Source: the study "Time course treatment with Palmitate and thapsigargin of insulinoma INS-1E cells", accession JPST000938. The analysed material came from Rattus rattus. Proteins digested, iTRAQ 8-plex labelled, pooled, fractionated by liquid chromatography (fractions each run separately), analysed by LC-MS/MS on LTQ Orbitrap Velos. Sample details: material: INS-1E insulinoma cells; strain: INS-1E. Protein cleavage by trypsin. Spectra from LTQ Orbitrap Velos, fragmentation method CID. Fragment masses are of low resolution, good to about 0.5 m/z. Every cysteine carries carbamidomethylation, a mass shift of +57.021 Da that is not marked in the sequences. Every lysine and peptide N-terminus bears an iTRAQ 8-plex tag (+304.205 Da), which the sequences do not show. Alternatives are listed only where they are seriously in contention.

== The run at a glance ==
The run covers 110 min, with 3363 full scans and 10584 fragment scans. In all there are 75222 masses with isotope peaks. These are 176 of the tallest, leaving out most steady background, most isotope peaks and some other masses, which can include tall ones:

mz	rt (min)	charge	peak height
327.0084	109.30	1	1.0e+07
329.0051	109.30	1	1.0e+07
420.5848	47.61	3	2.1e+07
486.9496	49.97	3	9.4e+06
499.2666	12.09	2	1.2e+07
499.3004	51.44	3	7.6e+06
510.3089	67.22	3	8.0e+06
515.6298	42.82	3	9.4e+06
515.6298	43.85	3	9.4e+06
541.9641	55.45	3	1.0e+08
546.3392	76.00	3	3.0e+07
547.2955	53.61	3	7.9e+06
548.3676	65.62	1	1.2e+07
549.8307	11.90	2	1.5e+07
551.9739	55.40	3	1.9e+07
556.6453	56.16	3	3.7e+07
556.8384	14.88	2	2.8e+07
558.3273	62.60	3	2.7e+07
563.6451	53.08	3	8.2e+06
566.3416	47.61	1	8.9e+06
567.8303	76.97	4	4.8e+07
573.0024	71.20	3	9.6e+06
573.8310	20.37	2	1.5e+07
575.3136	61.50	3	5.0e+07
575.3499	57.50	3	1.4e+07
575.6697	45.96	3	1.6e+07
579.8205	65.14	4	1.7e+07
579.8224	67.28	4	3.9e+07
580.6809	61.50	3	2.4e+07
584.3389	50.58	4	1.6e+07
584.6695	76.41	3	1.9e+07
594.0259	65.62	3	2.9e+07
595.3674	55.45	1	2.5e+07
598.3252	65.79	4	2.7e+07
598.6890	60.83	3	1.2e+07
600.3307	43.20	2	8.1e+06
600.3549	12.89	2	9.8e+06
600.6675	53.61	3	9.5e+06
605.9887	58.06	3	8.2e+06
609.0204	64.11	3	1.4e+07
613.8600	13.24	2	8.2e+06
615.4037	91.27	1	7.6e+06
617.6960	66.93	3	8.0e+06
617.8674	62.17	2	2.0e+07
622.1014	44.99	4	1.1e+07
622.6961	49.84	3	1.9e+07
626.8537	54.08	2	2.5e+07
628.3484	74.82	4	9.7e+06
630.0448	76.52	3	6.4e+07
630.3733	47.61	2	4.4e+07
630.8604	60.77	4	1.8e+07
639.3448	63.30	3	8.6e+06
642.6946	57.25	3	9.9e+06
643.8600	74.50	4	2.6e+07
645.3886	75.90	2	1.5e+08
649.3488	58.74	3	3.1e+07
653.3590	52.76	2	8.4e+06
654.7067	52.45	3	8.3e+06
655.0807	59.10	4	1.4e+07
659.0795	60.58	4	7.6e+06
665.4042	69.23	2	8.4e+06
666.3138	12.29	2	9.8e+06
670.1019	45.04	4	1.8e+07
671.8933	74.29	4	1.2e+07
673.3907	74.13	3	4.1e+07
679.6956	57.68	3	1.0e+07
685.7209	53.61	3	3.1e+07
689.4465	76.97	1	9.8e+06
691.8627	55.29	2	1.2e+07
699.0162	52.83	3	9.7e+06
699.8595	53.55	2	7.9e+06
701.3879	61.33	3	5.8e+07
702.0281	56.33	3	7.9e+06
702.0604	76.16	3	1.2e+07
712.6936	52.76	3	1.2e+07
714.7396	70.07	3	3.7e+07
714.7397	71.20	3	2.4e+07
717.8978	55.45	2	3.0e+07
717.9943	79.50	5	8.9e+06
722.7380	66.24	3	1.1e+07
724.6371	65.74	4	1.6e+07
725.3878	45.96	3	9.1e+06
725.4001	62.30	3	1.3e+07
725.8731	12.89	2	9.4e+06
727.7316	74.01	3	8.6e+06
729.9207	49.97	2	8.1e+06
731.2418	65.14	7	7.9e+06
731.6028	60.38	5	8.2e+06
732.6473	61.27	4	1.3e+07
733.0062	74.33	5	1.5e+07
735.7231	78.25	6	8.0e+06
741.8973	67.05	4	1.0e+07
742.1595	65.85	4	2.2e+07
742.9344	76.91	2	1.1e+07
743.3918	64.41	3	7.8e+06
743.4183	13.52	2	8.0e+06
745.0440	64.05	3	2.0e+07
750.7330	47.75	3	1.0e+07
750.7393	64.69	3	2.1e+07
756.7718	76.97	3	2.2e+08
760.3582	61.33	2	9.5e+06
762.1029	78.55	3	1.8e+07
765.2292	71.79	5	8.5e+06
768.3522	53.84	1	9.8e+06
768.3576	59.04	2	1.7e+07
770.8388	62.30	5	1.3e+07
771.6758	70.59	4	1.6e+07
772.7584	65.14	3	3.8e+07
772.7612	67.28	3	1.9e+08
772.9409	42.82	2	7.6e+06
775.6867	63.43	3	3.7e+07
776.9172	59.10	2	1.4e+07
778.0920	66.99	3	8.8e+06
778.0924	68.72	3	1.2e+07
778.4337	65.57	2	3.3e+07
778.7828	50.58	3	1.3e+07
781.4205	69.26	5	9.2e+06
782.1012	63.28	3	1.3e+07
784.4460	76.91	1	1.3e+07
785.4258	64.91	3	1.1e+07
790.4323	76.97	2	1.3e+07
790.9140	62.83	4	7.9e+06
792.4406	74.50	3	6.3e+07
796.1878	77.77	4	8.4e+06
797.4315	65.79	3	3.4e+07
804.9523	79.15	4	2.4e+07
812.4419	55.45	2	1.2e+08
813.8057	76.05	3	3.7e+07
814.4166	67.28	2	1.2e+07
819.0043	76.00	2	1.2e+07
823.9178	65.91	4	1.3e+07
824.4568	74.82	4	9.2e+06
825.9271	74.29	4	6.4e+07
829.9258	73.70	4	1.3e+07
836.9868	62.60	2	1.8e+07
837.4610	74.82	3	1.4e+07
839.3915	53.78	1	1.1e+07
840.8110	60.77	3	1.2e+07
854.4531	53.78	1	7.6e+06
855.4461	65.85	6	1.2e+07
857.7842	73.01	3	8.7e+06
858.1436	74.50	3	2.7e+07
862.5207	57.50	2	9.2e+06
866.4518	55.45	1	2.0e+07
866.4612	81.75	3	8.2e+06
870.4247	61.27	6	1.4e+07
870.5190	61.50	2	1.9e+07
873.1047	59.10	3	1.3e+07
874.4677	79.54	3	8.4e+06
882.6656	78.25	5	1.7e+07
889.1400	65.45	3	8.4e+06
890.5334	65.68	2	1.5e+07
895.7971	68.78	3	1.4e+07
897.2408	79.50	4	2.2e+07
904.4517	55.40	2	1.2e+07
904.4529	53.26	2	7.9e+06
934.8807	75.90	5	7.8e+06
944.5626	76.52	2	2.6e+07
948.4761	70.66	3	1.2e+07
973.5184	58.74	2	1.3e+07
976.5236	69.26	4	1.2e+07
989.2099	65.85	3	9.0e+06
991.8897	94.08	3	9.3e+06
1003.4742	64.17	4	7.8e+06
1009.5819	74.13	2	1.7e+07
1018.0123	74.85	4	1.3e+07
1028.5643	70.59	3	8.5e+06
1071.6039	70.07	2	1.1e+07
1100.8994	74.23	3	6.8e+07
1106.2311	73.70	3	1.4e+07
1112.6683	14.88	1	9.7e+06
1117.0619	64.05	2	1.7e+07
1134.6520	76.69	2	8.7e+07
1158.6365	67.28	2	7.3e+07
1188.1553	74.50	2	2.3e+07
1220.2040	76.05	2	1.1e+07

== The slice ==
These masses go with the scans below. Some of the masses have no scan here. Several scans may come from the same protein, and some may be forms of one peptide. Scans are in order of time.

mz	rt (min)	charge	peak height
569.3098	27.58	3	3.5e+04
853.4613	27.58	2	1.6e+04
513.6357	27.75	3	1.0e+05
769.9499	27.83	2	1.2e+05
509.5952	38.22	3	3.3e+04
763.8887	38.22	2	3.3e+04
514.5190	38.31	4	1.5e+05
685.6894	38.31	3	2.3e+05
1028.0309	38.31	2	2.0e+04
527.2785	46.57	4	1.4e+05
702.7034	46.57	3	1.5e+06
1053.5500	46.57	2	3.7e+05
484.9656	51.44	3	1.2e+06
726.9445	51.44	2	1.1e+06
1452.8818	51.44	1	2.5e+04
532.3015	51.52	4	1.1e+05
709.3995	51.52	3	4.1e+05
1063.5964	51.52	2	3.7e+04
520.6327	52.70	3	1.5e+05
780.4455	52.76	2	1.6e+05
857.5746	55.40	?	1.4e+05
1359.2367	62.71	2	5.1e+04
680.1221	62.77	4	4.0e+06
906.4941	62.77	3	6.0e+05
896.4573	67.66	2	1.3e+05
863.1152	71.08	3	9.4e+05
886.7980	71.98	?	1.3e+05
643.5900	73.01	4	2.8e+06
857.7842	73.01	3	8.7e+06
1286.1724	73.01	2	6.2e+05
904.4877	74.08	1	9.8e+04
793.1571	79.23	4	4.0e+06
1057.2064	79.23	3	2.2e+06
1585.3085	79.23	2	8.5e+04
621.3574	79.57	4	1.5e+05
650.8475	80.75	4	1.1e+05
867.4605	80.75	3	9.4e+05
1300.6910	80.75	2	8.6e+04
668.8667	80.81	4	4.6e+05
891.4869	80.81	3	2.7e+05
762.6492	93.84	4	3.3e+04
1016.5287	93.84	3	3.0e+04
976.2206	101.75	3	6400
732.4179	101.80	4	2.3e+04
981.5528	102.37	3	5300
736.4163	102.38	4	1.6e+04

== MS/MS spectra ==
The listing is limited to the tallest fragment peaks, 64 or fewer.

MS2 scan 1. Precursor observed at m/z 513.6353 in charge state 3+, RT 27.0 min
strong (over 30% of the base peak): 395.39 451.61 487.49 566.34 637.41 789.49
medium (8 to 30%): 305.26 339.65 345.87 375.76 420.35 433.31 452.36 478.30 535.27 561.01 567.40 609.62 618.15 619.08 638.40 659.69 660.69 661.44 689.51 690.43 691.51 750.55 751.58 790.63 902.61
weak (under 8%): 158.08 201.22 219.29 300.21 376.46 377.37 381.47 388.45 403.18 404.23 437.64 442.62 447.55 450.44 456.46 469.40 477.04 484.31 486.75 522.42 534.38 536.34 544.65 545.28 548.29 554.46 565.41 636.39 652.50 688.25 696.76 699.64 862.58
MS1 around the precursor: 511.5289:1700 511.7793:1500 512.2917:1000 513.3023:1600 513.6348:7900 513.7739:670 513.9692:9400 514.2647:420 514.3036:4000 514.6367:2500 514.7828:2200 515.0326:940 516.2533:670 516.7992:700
Peak assignments: 566.34 = y2 +DK | 637.41 = y3 +A | 750.55 = y4 +I | 375.76 = y4++ | 433.31 = b1 +Q | 690.43 = b3 +QE | 345.87 = b3++ | 789.49 = b4 +V | 395.39 = b4++ | 902.61 = b5 +I | 487.49 = b6++ +A | 478.30 = b6-H2O++ | 451.61 = b5++ or y1 | 567.40 = y2 isotope | 638.40 = y3 isotope | 691.51 = b3 isotope | 751.58 = y4 isotope | 790.63 = b4 isotope
Candidate: QQEVIADK (prob. 99%)
Protein: Cytoplasmic dynein 1 heavy chain 1 (Dync1h1, P38650, Rattus norvegicus)

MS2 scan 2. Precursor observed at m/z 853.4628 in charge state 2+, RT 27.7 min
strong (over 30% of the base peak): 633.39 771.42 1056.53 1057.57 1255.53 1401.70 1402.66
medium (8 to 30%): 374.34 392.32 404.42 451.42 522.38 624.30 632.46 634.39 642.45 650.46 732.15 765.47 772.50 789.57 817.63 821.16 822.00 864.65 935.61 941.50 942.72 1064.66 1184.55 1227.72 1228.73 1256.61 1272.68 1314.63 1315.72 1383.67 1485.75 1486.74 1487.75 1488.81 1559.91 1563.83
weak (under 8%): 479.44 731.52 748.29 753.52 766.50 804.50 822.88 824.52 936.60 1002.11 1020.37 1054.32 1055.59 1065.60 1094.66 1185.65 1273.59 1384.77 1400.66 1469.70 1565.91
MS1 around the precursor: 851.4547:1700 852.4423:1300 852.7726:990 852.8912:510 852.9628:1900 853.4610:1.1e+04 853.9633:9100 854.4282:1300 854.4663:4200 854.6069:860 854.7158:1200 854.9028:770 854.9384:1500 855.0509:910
Peak assignments: 451.42 = y1 +K | 522.38 = y2 +A | 650.46 = y3 +Q | 765.47 = y4 +D | 864.65 = y5 +V | 935.61 = y6 +A | 1064.66 = y7 +E | 1227.72 = y8 +Y | 1314.63 = y9 +S | 392.32 = b1 +S | 479.44 = b2 +S | 642.45 = b3 +Y | 771.42 = b4 +E | 941.50 = b6 +AV | 1056.53 = b7 +D | 1184.55 = b8 +Q | 1255.53 = b9 +A | 632.46 = y3-H2O | 633.39 = y3-NH3 | 624.30 = b3-H2O | 753.52 = b4-H2O | 824.52 = b5-H2O | 634.39 = y3-NH3 isotope | 766.50 = y4 isotope | 772.50 = b4 isotope | 936.60 = y6 isotope | 1057.57 = b7 isotope | 1065.60 = y7 isotope | 1185.65 = b8 isotope | 1228.73 = y8 isotope | 1256.61 = b9 isotope | 1315.72 = y9 isotope
Candidate: SSYEAVDQAK (prob. 99%)
Protein: Mitochondrial genome maintenance exonuclease 1 (Mgme1, A6K748, Rattus norvegicus)

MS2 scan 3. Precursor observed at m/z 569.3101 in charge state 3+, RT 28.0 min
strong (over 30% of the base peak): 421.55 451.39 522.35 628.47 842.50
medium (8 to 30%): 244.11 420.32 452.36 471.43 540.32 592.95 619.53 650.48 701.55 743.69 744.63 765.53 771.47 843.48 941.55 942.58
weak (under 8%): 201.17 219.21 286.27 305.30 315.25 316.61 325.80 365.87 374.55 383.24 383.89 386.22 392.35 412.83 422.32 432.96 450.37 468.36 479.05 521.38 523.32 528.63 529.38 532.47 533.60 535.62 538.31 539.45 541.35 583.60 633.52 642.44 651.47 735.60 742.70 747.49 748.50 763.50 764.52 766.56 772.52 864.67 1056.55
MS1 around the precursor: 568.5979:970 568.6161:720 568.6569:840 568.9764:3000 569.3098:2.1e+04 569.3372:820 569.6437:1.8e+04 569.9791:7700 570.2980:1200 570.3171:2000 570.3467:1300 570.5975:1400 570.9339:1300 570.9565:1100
Same neutral mass as scan 2, at another charge and at about the same time. The peaks in common include that scan's b4, b6, b7, y1, y2, y3, y4 and y5.
Peak assignments: 451.39 = y1 +K | 522.35 = y2 +A | 650.48 = y3 +Q | 325.80 = y3++ | 765.53 = y4 +D | 864.67 = y5 +V | 432.96 = y5++ | 468.36 = y6++ +A | 392.35 = b1 +S | 642.44 = b3 +SY | 771.47 = b4 +E | 842.50 = b5 +A | 421.55 = b5++ | 941.55 = b6 +V | 471.43 = b6++ | 1056.55 = b7 +D | 592.95 = b8++ +Q | 628.47 = b9++ +A | 747.49 = y4-H2O | 748.50 = y4-NH3 | 619.53 = b9-H2O++ | 452.36 = y1 isotope | 523.32 = y2 isotope | 651.47 = y3 isotope | 766.56 = y4 isotope | 772.52 = b4 isotope | 843.48 = b5 isotope | 942.58 = b6 isotope
Candidate: SSYEAVDQAK (prob. 99%)
Protein: Mitochondrial genome maintenance exonuclease 1 (Mgme1, A6K748, Rattus norvegicus)

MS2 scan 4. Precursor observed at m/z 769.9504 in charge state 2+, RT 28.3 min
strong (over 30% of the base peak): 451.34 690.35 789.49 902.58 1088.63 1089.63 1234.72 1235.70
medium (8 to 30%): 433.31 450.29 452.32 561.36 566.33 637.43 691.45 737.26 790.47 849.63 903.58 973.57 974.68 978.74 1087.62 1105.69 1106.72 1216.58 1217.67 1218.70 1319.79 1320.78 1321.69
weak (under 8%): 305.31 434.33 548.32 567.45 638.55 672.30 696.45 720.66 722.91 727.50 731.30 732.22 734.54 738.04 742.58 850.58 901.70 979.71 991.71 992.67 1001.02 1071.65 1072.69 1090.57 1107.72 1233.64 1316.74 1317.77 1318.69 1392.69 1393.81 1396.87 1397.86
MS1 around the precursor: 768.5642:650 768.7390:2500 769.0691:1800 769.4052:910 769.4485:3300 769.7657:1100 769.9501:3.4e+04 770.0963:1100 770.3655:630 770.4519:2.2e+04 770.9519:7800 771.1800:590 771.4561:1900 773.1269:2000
Same neutral mass as scan 1, in a different charge state. Shared peaks include that scan's b1, b3, b4, b5, y2 and y3.
Peak assignments: 451.34 = y1 +K | 566.33 = y2 +D | 637.43 = y3 +A | 849.63 = y5 +VI | 978.74 = y6 +E | 1106.72 = y7 +Q | 433.31 = b1 +Q | 561.36 = b2 +Q | 690.35 = b3 +E | 789.49 = b4 +V | 902.58 = b5 +I | 973.57 = b6 +A | 1088.63 = b7 +D | 548.32 = y2-H2O | 672.30 = b3-H2O | 1071.65 = b7-NH3 | 452.32 = y1 isotope | 567.45 = y2 isotope | 638.55 = y3 isotope | 691.45 = b3 isotope | 790.47 = b4 isotope | 850.58 = y5 isotope | 903.58 = b5 isotope | 974.68 = b6 isotope | 979.71 = y6 isotope | 1072.69 = b7-NH3 isotope | 1089.63 = b7 isotope | 1107.72 = y7 isotope
Candidate: QQEVIADK (prob. 99%)
Protein: Cytoplasmic dynein 1 heavy chain 1 (Dync1h1, P38650, Rattus norvegicus)

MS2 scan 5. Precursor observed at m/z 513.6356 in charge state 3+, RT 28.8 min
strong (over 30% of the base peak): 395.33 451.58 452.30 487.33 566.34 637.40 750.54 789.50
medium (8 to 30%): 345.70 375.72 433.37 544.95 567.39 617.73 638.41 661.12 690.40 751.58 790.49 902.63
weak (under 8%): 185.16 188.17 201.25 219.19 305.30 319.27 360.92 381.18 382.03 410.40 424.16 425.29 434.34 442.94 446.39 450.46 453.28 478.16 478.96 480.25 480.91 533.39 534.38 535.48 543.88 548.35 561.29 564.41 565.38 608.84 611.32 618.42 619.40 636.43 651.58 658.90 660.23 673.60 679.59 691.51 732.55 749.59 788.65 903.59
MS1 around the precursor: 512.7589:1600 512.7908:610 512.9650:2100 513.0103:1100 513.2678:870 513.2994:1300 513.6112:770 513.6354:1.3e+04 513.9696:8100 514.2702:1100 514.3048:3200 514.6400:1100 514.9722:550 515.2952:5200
The same precursor as scan 1, but 2 min later. Recurring here: that scan's b4, b4++, b5, b6++, y2, y3, y4 and y4++.
Peak assignments: 566.34 = y2 +DK | 637.40 = y3 +A | 750.54 = y4 +I | 375.72 = y4++ | 425.29 = y5++ +V | 433.37 = b1 +Q | 561.29 = b2 +Q | 690.40 = b3 +E | 345.70 = b3++ | 789.50 = b4 +V | 395.33 = b4++ | 902.63 = b5 +I | 487.33 = b6++ +A | 548.35 = y2-H2O | 732.55 = y4-H2O | 533.39 = a2 | 451.58 = b5++ or y1 | 544.95 = b7++ or y7-H2O++ | 567.39 = y2 isotope | 638.41 = y3 isotope | 691.51 = b3 isotope | 751.58 = y4 isotope | 790.49 = b4 isotope | 903.59 = b5 isotope
Candidate: QQEVIADK (prob. 99%)
Protein: Cytoplasmic dynein 1 heavy chain 1 (Dync1h1, P38650, Rattus norvegicus)

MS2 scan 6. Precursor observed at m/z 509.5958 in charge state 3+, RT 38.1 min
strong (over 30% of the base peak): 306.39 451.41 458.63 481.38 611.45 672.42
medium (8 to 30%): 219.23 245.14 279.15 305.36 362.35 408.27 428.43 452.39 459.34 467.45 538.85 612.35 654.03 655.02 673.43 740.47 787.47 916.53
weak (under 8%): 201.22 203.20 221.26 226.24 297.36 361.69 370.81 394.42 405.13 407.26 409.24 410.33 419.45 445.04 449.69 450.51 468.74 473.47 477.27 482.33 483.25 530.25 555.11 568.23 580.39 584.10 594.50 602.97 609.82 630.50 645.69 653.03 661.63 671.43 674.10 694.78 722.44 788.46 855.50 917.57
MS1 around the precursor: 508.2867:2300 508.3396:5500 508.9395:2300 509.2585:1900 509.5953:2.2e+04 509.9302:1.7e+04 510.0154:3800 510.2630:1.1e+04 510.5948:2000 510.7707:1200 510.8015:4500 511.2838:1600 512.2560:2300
Peak assignments: 451.41 = y1 +K | 611.45 = y2 +C | 306.39 = y2++ | 740.47 = y3 +E | 370.81 = y3++ | 855.50 = y4 +D | 428.43 = y4++ | 362.35 = b1 +G | 672.42 = b3 +FY | 787.47 = b4 +D | 394.42 = b4++ | 916.53 = b5 +E | 458.63 = b5++ | 538.85 = b6++ +C | 722.44 = y3-H2O | 481.38 = a2 | 452.39 = y1 isotope | 612.35 = y2 isotope | 673.43 = b3 isotope | 788.46 = b4 isotope | 917.57 = b5 isotope
Candidate: GFYDECK (prob. 95%)
Protein: Serine/threonine-protein phosphatase PP1-gamma catalytic subunit (Ppp1cc, P63088, Rattus norvegicus) (or a close relative)

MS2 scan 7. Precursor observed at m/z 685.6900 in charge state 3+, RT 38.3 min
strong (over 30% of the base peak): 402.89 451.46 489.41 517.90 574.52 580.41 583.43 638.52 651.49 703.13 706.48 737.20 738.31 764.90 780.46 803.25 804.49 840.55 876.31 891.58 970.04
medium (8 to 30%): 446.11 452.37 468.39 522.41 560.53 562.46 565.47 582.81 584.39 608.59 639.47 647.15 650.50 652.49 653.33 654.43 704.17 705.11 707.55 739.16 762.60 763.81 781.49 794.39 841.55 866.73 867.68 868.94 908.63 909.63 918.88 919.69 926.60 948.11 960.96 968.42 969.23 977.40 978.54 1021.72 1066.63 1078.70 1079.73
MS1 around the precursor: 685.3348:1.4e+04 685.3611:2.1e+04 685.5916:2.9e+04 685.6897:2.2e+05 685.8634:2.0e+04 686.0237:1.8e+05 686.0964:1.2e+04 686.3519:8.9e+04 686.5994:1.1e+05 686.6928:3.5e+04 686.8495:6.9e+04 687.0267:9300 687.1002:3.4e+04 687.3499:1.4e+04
Peak assignments: 451.46 = y1 +K | 580.41 = y2 +E | 651.49 = y3 +A | 780.46 = y4 +E | 908.63 = y5 +Q | 1021.72 = y6 +L | 1078.70 = y7 +G | 608.59 = y8++ +H | 737.20 = y11++ +AGE | 468.39 = b1 +Y | 583.43 = b2 +D | 654.43 = b3 +A | 840.55 = b5 +GE | 977.40 = b6 +H | 489.41 = b6++ | 517.90 = b7++ +G | 574.52 = b8++ +L | 638.52 = b9++ +Q | 703.13 = b10++ +E | 803.25 = b12++ +AE | 562.46 = y2-H2O | 565.47 = b2-H2O or b8-H2O++ | 452.37 = y1 isotope | 584.39 = b2 isotope | 652.49 = y3 isotope | 781.49 = y4 isotope | 841.55 = b5 isotope | 909.63 = y5 isotope | 978.54 = b6 isotope | 1079.73 = y7 isotope
Candidate: YDAGEHGLQEAEK (prob. 99%)
Protein: Ubiquitin carboxyl-terminal hydrolase 7 (Usp7, Q4VSI4, Rattus norvegicus)

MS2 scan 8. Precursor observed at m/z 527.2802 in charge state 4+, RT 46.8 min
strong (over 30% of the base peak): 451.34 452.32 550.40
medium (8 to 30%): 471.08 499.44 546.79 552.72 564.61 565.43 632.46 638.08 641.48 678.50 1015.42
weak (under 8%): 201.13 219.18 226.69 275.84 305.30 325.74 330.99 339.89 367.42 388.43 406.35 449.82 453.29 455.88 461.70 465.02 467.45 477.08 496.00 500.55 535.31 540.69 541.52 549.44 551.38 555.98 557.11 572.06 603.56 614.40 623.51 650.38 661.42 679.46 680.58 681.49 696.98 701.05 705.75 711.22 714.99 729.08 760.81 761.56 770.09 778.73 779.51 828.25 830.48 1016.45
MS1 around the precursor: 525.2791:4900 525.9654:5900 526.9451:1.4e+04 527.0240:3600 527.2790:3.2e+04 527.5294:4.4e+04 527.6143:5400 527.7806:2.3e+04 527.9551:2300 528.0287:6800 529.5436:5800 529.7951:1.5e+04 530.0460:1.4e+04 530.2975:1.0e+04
Peak assignments: 451.34 = y1 +K | 550.40 = y2 +V | 499.44 = y6++ | 614.40 = y8++ +ET | 729.08 = y10++ +TQ | 549.44 = b2 +M(ox)P | 650.38 = b3 +T | 641.48 = b9++ | 632.46 = b3-H2O or b9-H2O++ | 678.50 = y3 or y9++ | 551.38 = y2 isotope
Candidate: M(ox)PTTQETDGFQVK (prob. 99%)
Protein: SWI/SNF-related matrix-associated actin-dependent regulator of chromatin subfamily D member 2 (Smarcd2, O54772, Rattus norvegicus)

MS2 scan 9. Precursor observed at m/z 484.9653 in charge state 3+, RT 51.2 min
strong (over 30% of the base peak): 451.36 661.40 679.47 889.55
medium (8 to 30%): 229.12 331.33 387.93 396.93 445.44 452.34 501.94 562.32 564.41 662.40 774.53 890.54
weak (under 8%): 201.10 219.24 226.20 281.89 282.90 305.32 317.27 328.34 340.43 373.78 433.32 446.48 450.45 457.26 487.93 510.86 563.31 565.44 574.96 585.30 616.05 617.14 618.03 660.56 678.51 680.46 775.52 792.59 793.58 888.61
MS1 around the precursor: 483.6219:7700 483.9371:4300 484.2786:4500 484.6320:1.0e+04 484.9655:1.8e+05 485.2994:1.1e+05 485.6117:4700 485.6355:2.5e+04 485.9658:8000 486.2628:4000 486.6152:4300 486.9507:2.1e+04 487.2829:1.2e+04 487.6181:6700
Peak assignments: 451.36 = y1 +K | 564.41 = y2 +I | 282.90 = y2++ | 679.47 = y3 +D | 340.43 = y3++ | 792.59 = y4 +I | 396.93 = y4++ | 562.32 = b2 +QE | 661.40 = b3 +V | 774.53 = b4 +I | 889.55 = b5 +D | 445.44 = b5++ | 331.33 = b3++ or y3-H2O++ | 387.93 = b4++ or y4-H2O++ | 501.94 = b6++ or y6-H2O++ | 452.34 = y1 isotope | 563.31 = b2 isotope | 565.44 = y2 isotope | 680.46 = y3 isotope | 793.58 = y4 isotope | 890.54 = b5 isotope
Candidate: QEVIDIK (prob. 99%)
Protein: Endoplasmic reticulum aminopeptidase 1 (Erap1, Q9JJ22, Rattus norvegicus)

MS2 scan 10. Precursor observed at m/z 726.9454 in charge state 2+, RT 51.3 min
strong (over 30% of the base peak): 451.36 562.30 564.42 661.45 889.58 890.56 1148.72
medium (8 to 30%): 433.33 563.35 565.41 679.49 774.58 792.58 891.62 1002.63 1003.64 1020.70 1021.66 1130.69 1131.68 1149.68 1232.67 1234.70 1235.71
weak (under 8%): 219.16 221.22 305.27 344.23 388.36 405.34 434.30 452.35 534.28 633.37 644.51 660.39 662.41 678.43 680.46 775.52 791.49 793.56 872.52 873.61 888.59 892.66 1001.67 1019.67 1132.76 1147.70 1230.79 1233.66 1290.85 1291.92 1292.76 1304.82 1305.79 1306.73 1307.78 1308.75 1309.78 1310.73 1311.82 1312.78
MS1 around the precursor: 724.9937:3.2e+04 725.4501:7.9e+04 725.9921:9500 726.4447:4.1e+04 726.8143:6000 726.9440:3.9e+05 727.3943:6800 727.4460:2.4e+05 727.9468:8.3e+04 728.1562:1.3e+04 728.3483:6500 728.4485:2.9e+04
Same neutral mass as scan 9, at another charge and at about the same time. Recurring here: that scan's b2, b3, b5, y1, y2, y3 and y4.
Peak assignments: 451.36 = y1 +K | 564.42 = y2 +I | 679.49 = y3 +D | 792.58 = y4 +I | 891.62 = y5 +V | 1020.70 = y6 +E | 433.33 = b1 +Q | 562.30 = b2 +E | 661.45 = b3 +V | 889.58 = b5 +ID | 1002.63 = b6 +I | 644.51 = b3-NH3 | 872.52 = b5-NH3 | 405.34 = a1 | 534.28 = a2 | 633.37 = a3 | 774.58 = b4 or y4-H2O | 452.35 = y1 isotope | 563.35 = b2 isotope | 565.41 = y2 isotope | 680.46 = y3 isotope | 793.56 = y4 isotope | 890.56 = b5 isotope | 892.66 = y5 isotope | 1021.66 = y6 isotope
Candidate: QEVIDIK (prob. 99%)
Protein: Endoplasmic reticulum aminopeptidase 1 (Erap1, Q9JJ22, Rattus norvegicus)

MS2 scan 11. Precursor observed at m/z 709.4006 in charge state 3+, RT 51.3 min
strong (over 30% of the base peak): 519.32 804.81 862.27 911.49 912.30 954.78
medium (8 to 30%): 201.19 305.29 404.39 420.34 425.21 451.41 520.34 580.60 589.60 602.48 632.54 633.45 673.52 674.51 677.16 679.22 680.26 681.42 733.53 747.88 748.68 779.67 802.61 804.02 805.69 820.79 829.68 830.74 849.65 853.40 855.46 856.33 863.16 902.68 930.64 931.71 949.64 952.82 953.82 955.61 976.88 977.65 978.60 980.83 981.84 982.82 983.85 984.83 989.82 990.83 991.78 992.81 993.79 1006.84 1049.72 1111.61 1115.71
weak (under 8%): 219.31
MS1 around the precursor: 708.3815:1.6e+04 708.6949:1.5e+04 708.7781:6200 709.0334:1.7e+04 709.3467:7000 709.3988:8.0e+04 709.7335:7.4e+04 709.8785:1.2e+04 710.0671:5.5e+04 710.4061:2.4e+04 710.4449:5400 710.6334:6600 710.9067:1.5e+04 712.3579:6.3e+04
Peak assignments: 849.65 = y4 | 1049.72 = y6 +AE | 589.60 = y7++ +Q | 747.88 = y10++ +TSE | 804.81 = y11++ +L | 862.27 = y12++ +D | 404.39 = b1 +V | 519.32 = b2 +D | 632.54 = b3 +L | 733.53 = b4 +T | 949.64 = b6 +SE | 912.30 = b11++ | 976.88 = b12++ +E | 802.61 = b5-H2O | 520.34 = b2 isotope | 633.45 = b3 isotope
Candidate: VDLTSEQAEKLER (prob. 99%)
Protein: Family with sequence similarity 98, member B (Fam98b, D4AE02, Rattus norvegicus)

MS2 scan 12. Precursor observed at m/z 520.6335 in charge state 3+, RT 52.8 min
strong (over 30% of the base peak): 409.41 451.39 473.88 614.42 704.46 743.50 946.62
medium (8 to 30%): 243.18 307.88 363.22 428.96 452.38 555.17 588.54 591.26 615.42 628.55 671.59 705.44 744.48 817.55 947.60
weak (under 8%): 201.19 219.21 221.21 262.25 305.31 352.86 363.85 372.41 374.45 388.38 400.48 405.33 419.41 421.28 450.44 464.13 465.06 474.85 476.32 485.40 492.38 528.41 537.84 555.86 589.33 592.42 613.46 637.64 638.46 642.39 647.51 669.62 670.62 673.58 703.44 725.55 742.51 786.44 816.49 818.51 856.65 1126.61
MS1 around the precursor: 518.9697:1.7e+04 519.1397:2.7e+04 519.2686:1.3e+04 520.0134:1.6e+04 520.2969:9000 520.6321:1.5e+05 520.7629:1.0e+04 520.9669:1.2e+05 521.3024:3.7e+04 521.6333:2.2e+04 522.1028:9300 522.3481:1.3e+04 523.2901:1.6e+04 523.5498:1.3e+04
Peak assignments: 451.39 = y1 +K | 614.42 = y2 +Y | 307.88 = y2++ | 743.50 = y3 +E | 372.41 = y3++ | 856.65 = y4 +L | 428.96 = y4++ | 485.40 = y5++ +I | 419.41 = b1 +N | 476.32 = b2 +G | 591.26 = b3 +D | 704.46 = b4 +I | 352.86 = b4++ | 817.55 = b5 +L | 409.41 = b5++ | 946.62 = b6 +E | 473.88 = b6++ | 555.17 = b7++ +Y | 725.55 = y3-H2O | 452.38 = y1 isotope | 592.42 = b3 isotope | 615.42 = y2 isotope | 705.44 = b4 isotope | 744.48 = y3 isotope | 818.51 = b5 isotope | 947.60 = b6 isotope
Candidate: NGDILEYK (prob. 99%)
Protein: Talin 2 (Tln2, D3ZA84, Rattus norvegicus)

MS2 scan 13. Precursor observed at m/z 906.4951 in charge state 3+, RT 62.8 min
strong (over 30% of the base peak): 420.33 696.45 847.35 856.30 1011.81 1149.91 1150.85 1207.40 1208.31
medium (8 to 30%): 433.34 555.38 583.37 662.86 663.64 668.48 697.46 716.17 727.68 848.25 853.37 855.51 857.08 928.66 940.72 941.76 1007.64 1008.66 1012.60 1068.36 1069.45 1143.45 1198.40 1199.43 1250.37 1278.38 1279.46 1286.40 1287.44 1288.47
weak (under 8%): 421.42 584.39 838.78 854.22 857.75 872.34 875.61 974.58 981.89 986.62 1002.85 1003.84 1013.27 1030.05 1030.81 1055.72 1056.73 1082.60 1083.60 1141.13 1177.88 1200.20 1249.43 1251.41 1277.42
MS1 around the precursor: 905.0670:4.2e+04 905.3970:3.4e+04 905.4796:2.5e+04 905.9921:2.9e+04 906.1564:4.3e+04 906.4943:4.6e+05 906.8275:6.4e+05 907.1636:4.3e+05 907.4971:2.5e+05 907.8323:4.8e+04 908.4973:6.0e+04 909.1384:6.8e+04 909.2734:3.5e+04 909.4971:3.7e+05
Peak assignments: 940.72 = y5 | 1055.72 = y6 +D | 662.86 = y8++ +LR | 727.68 = y9++ +E | 856.30 = y11++ +QE | 1011.81 = y14++ +PVD | 1068.36 = y15++ +I | 1149.91 = y16++ +Y | 420.33 = b1 +D | 583.37 = b2 +Y | 696.45 = b3 +I | 1007.64 = b6 +PVD | 555.38 = a2 | 668.48 = a3 | 421.42 = b1 isotope | 584.39 = b2 isotope | 941.76 = y5 isotope | 1008.66 = b6 isotope | 1056.73 = y6 isotope
Candidate: DYIPVDQEELRDYVKAR (prob. 99%)
Protein: Cytoplasmic dynein 1 heavy chain 1 (Dync1h1, P38650, Rattus norvegicus)

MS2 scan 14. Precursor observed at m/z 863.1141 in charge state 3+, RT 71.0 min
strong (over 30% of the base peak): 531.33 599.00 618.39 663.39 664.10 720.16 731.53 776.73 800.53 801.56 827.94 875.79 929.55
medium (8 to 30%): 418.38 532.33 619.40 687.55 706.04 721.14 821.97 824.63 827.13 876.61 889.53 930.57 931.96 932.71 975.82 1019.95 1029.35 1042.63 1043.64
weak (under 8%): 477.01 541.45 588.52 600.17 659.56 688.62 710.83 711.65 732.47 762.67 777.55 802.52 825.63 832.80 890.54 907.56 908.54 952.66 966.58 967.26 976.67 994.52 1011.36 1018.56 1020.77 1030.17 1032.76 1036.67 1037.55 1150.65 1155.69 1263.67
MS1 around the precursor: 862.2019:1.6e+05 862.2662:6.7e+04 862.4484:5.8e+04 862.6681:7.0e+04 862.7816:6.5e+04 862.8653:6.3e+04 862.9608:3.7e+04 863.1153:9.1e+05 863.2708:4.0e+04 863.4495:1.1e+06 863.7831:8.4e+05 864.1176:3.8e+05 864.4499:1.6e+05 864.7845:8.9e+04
Peak assignments: none made
Candidate: none found

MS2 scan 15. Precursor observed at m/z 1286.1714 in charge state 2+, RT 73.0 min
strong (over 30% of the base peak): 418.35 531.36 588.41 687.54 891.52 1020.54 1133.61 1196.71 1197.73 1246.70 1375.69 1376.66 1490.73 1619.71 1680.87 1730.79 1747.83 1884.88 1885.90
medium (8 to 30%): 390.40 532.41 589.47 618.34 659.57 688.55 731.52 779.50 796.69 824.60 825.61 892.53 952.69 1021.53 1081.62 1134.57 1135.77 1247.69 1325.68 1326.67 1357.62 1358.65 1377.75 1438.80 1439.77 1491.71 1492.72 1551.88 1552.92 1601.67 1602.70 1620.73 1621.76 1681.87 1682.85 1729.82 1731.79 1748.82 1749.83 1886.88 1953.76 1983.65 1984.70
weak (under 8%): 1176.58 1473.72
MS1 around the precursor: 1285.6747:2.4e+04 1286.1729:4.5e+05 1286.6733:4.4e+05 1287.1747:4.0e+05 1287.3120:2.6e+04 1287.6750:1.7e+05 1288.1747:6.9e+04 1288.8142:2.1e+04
Peak assignments: 618.34 = y6 | 731.52 = y7 +L | 891.52 = y8 +C | 1020.54 = y9 +E | 1133.61 = y10 +L | 1246.70 = y11 +L | 1375.69 = y12 +E | 1490.73 = y13 +D | 1619.71 = y14 +E | 1747.83 = y15 +Q | 1884.88 = y16 +H | 418.35 = b1 +I | 588.41 = b3 +IG | 687.54 = b4 +V | 824.60 = b5 +H | 952.69 = b6 +Q | 1081.62 = b7 +E | 1196.71 = b8 +D | 1325.68 = b9 +E | 1438.80 = b10 +L | 1551.88 = b11 +L | 1680.87 = b12 +E | 1357.62 = y12-H2O | 1473.72 = y13-NH3 | 1601.67 = y14-H2O | 1602.70 = y14-NH3 | 1729.82 = y15-H2O | 1730.79 = y15-NH3 | 390.40 = a1 | 659.57 = a4 | 531.36 = b2 or y5 | 589.47 = b3 isotope | 825.61 = b5 isotope | 892.53 = y8 isotope | 1021.53 = y9 isotope | 1134.57 = y10 isotope | 1197.73 = b8 isotope | 1247.69 = y11 isotope | 1326.67 = b9 isotope | 1376.66 = y12 isotope | 1439.77 = b10 isotope | 1491.71 = y13 isotope | 1620.73 = y14 isotope | 1681.87 = b12 isotope | 1731.79 = y15-NH3 isotope | 1748.82 = y15 isotope | 1885.90 = y16 isotope
Candidate: IIGVHQEDELLECLSPATSR (prob. 99%)
Protein: Ubiquitin carboxyl-terminal hydrolase 7 (Usp7, Q4VSI4, Rattus norvegicus)

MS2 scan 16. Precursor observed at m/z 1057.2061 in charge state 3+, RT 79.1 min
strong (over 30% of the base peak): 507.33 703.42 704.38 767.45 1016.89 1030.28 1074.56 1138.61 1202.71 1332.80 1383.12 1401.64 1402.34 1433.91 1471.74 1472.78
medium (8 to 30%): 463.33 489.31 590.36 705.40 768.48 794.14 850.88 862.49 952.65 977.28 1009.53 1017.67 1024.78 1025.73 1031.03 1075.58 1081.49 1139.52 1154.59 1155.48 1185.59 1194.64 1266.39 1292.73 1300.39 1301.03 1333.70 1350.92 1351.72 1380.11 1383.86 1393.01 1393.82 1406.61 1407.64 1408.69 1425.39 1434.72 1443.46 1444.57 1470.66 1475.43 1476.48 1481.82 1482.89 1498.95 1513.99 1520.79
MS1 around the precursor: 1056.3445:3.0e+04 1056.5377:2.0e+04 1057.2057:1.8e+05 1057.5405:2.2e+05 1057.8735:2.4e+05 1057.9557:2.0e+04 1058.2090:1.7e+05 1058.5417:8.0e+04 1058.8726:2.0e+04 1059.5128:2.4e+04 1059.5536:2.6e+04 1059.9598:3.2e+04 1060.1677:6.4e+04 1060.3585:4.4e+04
Peak assignments: 767.45 = y6 | 1081.49 = y9 +AQD | 1138.61 = y10 +G | 1470.66 = y13 +GFQ | 1383.12 = y21++ | 507.33 = b2 +TT | 862.49 = b5 +PEE | 794.14 = b8++ +YEK | 952.65 = b11++ +LGF | 1016.89 = b12++ +Q | 489.31 = b2-H2O | 1154.59 = b7 or y17++ | 768.48 = y6 isotope
Candidate: TTPEEYEKLGFQGAQDLANM(ox)FR (prob. 99%)
Protein: NmrA-like family domain-containing protein 1 (Fragments) (Nmral1, P86172, Rattus norvegicus)

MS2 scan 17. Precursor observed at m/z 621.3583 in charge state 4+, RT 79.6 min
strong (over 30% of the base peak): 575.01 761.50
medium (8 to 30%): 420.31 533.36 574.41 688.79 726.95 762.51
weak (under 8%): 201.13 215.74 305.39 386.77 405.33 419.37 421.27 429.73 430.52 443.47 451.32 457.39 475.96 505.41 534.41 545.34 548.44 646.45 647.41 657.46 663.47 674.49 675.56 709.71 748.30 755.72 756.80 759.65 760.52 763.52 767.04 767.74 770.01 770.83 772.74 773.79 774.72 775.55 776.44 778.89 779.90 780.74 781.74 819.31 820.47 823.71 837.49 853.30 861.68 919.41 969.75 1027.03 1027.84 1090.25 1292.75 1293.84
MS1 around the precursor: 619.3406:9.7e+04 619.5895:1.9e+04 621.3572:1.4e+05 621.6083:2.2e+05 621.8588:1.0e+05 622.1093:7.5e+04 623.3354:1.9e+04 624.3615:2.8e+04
Peak assignments: 215.74 = y3++ +VRR | 837.49 = y6 +YED | 419.37 = y6++ | 475.96 = y7++ +L | 861.68 = y11++ | 575.01 = y11+++ | 688.79 = y14+++ +LLD | 420.31 = b1 +D | 533.36 = b2 +L | 646.45 = b3 +L | 761.50 = b4 +D | 767.04 = b8++ | 1027.03 = b12++ | 820.47 = y6-NH3 | 421.27 = b1 isotope | 534.41 = b2 isotope | 647.41 = b3 isotope | 762.51 = b4 isotope
Candidate: DLLDPIKELYEDVRR (prob. 99%)
Protein: RCR-type E3 ubiquitin transferase (Mycbp2, A0A8I6A2N3, Rattus norvegicus)

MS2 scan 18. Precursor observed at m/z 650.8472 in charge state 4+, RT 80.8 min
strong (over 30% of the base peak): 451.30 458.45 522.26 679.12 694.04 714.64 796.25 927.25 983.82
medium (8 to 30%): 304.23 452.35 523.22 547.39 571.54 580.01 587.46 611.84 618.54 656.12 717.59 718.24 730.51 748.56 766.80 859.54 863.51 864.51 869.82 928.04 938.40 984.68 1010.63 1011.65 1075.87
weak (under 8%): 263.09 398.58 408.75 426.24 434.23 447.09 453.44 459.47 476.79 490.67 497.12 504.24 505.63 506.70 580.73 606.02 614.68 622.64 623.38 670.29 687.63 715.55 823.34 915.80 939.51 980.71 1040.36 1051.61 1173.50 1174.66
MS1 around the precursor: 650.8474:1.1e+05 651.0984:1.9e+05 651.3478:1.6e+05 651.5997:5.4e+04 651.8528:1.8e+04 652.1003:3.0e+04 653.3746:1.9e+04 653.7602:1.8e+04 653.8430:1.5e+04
Peak assignments: 304.23 = y2 +ER | 451.30 = y3 +F | 522.26 = y4 +A | 748.56 = y6 +LL | 863.51 = y7 +D | 1010.63 = y8 +M(ox) | 1173.50 = y9 +Y | 587.46 = y9++ | 458.45 = b5++ | 571.54 = b7++ +PE | 679.12 = b9++ +SQ | 714.64 = b10++ +A | 796.25 = b11++ +Y | 869.82 = b12++ +M(ox) | 927.25 = b13++ +D | 983.82 = b14++ +L | 1040.36 = b15++ +L | 1075.87 = b16++ +A | 434.23 = y3-NH3 | 504.24 = y4-H2O | 730.51 = y12++ or y6-H2O | 452.35 = y3 isotope | 523.22 = y4 isotope | 864.51 = y7 isotope | 1011.65 = y8 isotope
Candidate: IRELVPESQAYM(ox)DLLAFER (prob. 99%)
Protein: SWI/SNF-related matrix-associated actin-dependent regulator of chromatin subfamily D member 2 (Smarcd2, O54772, Rattus norvegicus)

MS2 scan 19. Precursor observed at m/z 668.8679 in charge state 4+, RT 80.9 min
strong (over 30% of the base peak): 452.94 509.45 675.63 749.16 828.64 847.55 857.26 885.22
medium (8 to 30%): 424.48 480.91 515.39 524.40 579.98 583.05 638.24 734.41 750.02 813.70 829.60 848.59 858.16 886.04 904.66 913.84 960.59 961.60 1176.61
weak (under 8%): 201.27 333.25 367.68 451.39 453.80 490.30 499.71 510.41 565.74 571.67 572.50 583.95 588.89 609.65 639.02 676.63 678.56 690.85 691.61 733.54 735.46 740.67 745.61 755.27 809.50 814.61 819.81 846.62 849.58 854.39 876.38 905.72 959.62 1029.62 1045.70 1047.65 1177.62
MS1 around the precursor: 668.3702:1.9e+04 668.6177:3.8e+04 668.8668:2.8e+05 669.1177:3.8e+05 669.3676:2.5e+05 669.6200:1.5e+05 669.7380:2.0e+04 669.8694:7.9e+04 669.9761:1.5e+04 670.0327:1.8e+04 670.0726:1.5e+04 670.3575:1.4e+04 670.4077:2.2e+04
Peak assignments: 678.56 = y3 +AKR | 904.66 = y5 +PE | 452.94 = y5++ | 509.45 = y6++ +L | 583.05 = y7++ +F | 675.63 = y9++ +GQ | 749.16 = y10++ +F | 813.70 = y11++ +E | 857.26 = y12++ +S | 913.84 = y13++ +L | 490.30 = b2 +GQ | 734.41 = b4 +ED | 847.55 = b5 +L | 424.48 = b5++ | 960.59 = b6 +L | 480.91 = b6++ | 1047.65 = b7 +S | 524.40 = b7++ | 1176.61 = b8 +E | 690.85 = b10++ +FG | 828.64 = b12++ +QF | 885.22 = b13++ +L | 1029.62 = b7-H2O | 735.46 = b4 isotope | 848.59 = b5 isotope | 905.72 = y5 isotope | 961.60 = b6 isotope | 1177.62 = b8 isotope
Candidate: GQEDLLSEFGQFLPEAKR (prob. 99%)
Protein: SIN3 transcription regulator family member B (Sin3b, A0ABK0LBX2, Rattus norvegicus)

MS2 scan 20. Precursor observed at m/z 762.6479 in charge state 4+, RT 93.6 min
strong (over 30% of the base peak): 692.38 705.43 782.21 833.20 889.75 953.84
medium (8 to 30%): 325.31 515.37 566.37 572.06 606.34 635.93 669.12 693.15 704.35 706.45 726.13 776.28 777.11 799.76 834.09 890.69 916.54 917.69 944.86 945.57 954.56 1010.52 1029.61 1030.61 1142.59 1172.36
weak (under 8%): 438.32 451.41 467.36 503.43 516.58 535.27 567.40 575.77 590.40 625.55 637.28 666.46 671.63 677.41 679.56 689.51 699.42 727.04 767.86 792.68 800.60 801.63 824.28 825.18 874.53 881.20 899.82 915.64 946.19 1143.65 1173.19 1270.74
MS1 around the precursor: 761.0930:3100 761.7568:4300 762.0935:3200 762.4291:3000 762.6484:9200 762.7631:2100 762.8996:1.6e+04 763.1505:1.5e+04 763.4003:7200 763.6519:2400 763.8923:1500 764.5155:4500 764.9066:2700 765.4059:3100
Peak assignments: 503.43 = y4 | 666.46 = y5 +Y | 874.53 = y7 +HA | 575.77 = y9++ +EM(ox) | 625.55 = y10++ +V | 669.12 = y11++ +S | 726.13 = y12++ +N | 833.20 = y14++ +IT | 889.75 = y15++ +L | 953.84 = y16++ +Q | 1010.52 = y17++ +I | 1172.36 = y20++ +PNL | 782.21 = y20+++ | 535.27 = b2 +DD | 606.34 = b3 +A | 705.43 = b4 +V | 916.54 = b6 +PN | 1029.61 = b7 +L | 515.37 = b7++ | 1142.59 = b8 +I | 572.06 = b8++ | 1270.74 = b9 +Q | 692.38 = b10++ +L | 799.76 = b12++ +IT | 677.41 = a4 | 706.45 = b4 isotope | 917.69 = b6 isotope | 1030.61 = b7 isotope | 1143.65 = b8 isotope
Candidate: DDAVPNLIQLITNSVEM(ox)HAYTVQR (prob. 99%)
Protein: AP-1 complex subunit gamma (Ap1g1, A0A8I5Y697, Rattus norvegicus)

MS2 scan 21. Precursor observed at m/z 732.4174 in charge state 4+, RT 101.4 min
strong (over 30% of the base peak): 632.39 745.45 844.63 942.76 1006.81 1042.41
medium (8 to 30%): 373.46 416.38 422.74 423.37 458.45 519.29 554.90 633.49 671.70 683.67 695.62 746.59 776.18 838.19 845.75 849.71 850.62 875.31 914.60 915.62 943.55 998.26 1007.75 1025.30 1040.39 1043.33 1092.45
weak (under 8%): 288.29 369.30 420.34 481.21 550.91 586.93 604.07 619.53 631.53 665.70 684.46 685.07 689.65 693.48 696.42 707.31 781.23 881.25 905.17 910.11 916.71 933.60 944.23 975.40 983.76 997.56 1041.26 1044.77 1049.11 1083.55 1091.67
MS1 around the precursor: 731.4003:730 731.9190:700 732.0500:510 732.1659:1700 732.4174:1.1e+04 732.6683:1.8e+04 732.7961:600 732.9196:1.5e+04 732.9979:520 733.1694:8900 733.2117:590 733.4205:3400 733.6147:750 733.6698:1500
Peak assignments: 288.29 = y2 +IR | 416.38 = y3 +Q | 554.90 = y6++ +FLK | 619.53 = y7++ +E | 776.18 = y10++ +ALE | 849.71 = y11++ +M(ox) | 942.76 = y13++ +GE | 1006.81 = y14++ +Q | 671.70 = y14+++ | 1042.41 = y15++ +A | 420.34 = b1 +D | 519.29 = b2 +V | 632.39 = b3 +L | 745.45 = b4 +L | 373.46 = b4++ | 844.63 = b5 +V | 422.74 = b5++ | 915.62 = b6 +A | 458.45 = b6++ | 910.11 = b14++ | 983.76 = b15++ +F | 1040.39 = b16++ +L | 997.56 = y14-H2O++ | 633.49 = b3 isotope | 746.59 = b4 isotope | 916.71 = b6 isotope
Candidate: DVLLVAQGEM(ox)ALEEFLKQIR (prob. 99%)
Protein: Cytoplasmic dynein 1 heavy chain 1 (Dync1h1, P38650, Rattus norvegicus)

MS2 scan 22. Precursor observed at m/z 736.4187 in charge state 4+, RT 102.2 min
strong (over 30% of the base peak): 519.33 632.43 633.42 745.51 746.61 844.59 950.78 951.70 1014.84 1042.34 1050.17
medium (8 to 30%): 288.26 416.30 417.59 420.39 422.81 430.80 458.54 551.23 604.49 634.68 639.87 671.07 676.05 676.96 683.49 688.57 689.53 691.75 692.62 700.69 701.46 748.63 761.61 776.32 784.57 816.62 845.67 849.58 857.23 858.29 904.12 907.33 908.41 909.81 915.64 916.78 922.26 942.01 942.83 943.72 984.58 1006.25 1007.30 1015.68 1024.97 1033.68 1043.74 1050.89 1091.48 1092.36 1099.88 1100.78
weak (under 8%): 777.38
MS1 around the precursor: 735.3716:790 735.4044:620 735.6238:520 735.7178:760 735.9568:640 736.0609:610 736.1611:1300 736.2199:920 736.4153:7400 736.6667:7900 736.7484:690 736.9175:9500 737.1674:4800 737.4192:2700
Against scan 21, this peptide measures about 16.01 Da heavier. Recurring here: that scan's b2, b3, b4, b5, b6, y2, y3 and y10++. Moved by the same mass, divided by the ion's charge: that scan's y13++ to 950.78, y14++ to 1014.84, y15++ to 1050.17.
Peak assignments: 288.26 = y2 +IR | 416.30 = y3 +Q | 776.32 = y10++ | 922.26 = y12++ +EM(diox) | 950.78 = y13++ +G | 1014.84 = y14++ +Q | 1050.17 = y15++ +A | 1099.88 = y16++ +V | 420.39 = b1 +D | 519.33 = b2 +V | 632.43 = b3 +L | 745.51 = b4 +L | 844.59 = b5 +V | 915.64 = b6 +A | 1043.74 = b7 +Q | 604.49 = a3 | 816.62 = a5 | 633.42 = b3 isotope | 746.61 = b4 isotope | 845.67 = b5 isotope | 916.78 = b6 isotope
Candidate: DVLLVAQGEM(diox)ALEEFLKQIR (prob. 90%)
Protein: Cytoplasmic dynein 1 heavy chain 1 (Dync1h1, P38650, Rattus norvegicus)

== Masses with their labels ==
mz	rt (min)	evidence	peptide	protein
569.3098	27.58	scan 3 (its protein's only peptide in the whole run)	SSYEAVDQAK	Mgme1 (rests on one peptide)
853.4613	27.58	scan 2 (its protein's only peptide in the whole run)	SSYEAVDQAK	Mgme1 (rests on one peptide)
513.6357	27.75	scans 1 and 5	QQEVIADK	Dync1h1
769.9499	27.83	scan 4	QQEVIADK	Dync1h1
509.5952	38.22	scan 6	GFYDECK	Ppp1cc (or a close relative)
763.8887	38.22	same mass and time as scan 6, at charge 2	GFYDECK	Ppp1cc (or a close relative)
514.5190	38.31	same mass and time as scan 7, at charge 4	YDAGEHGLQEAEK	Usp7
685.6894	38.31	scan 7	YDAGEHGLQEAEK	Usp7
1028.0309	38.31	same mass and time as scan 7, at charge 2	YDAGEHGLQEAEK	Usp7
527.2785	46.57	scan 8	M(ox)PTTQETDGFQVK	Smarcd2
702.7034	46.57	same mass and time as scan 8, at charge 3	M(ox)PTTQETDGFQVK	Smarcd2
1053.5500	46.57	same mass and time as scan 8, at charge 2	M(ox)PTTQETDGFQVK	Smarcd2
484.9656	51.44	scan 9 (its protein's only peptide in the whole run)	QEVIDIK	Erap1 (rests on one peptide)
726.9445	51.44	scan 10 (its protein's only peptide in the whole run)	QEVIDIK	Erap1 (rests on one peptide)
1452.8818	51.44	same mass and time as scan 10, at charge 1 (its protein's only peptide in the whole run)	QEVIDIK	Erap1 (rests on one peptide)
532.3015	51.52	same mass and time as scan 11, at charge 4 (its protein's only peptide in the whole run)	VDLTSEQAEKLER	Fam98b (rests on one peptide)
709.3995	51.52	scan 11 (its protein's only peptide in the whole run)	VDLTSEQAEKLER	Fam98b (rests on one peptide)
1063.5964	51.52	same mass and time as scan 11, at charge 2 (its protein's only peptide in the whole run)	VDLTSEQAEKLER	Fam98b (rests on one peptide)
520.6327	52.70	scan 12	NGDILEYK	Tln2
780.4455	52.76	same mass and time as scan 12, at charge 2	NGDILEYK	Tln2
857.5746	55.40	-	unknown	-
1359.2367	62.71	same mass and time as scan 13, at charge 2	DYIPVDQEELRDYVKAR	Dync1h1
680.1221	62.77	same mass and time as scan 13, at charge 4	DYIPVDQEELRDYVKAR	Dync1h1
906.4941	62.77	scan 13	DYIPVDQEELRDYVKAR	Dync1h1
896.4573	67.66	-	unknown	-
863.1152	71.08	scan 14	unknown	-
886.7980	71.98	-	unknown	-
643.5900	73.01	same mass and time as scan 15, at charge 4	IIGVHQEDELLECLSPATSR	Usp7
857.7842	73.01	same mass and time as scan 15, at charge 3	IIGVHQEDELLECLSPATSR	Usp7
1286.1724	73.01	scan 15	IIGVHQEDELLECLSPATSR	Usp7
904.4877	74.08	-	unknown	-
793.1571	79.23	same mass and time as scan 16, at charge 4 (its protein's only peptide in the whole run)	TTPEEYEKLGFQGAQDLANM(ox)FR	Nmral1 (rests on one peptide)
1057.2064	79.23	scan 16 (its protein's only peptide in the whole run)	TTPEEYEKLGFQGAQDLANM(ox)FR	Nmral1 (rests on one peptide)
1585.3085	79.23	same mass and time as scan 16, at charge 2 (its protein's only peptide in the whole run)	TTPEEYEKLGFQGAQDLANM(ox)FR	Nmral1 (rests on one peptide)
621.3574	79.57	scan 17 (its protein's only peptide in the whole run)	DLLDPIKELYEDVRR	Mycbp2 (rests on one peptide)
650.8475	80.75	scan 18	IRELVPESQAYM(ox)DLLAFER	Smarcd2
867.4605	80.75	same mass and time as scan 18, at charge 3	IRELVPESQAYM(ox)DLLAFER	Smarcd2
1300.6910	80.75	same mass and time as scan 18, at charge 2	IRELVPESQAYM(ox)DLLAFER	Smarcd2
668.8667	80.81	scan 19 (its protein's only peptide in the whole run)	GQEDLLSEFGQFLPEAKR	Sin3b (rests on one peptide)
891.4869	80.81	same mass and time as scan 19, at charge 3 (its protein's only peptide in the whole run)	GQEDLLSEFGQFLPEAKR	Sin3b (rests on one peptide)
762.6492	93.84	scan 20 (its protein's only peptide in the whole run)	DDAVPNLIQLITNSVEM(ox)HAYTVQR	Ap1g1 (rests on one peptide)
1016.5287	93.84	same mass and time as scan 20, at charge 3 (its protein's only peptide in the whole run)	DDAVPNLIQLITNSVEM(ox)HAYTVQR	Ap1g1 (rests on one peptide)
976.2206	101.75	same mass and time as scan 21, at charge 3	DVLLVAQGEM(ox)ALEEFLKQIR	Dync1h1
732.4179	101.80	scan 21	DVLLVAQGEM(ox)ALEEFLKQIR	Dync1h1
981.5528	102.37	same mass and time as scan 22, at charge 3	DVLLVAQGEM(diox)ALEEFLKQIR	Dync1h1
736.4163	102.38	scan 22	DVLLVAQGEM(diox)ALEEFLKQIR	Dync1h1

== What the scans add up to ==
- Scans 1, 4, 5, 13, 21 and 22: 3 peptides of Cytoplasmic dynein 1 heavy chain 1 (Dync1h1, P38650, Rattus norvegicus). These scans cover residues 1446-1465, 2878-2894 and 3265-3272 of its 4644 residues.
- Scans 7 and 15: 2 peptides of Ubiquitin carboxyl-terminal hydrolase 7 (Usp7, Q4VSI4, Rattus norvegicus). These scans cover residues 380-392 and 950-969 of its 1103 residues.
- Scans 8 and 18: 2 peptides of SWI/SNF-related matrix-associated actin-dependent regulator of chromatin subfamily D member 2 (Smarcd2, O54772, Rattus norvegicus). These scans cover residues 149-167 and 277-289 of its 531 residues.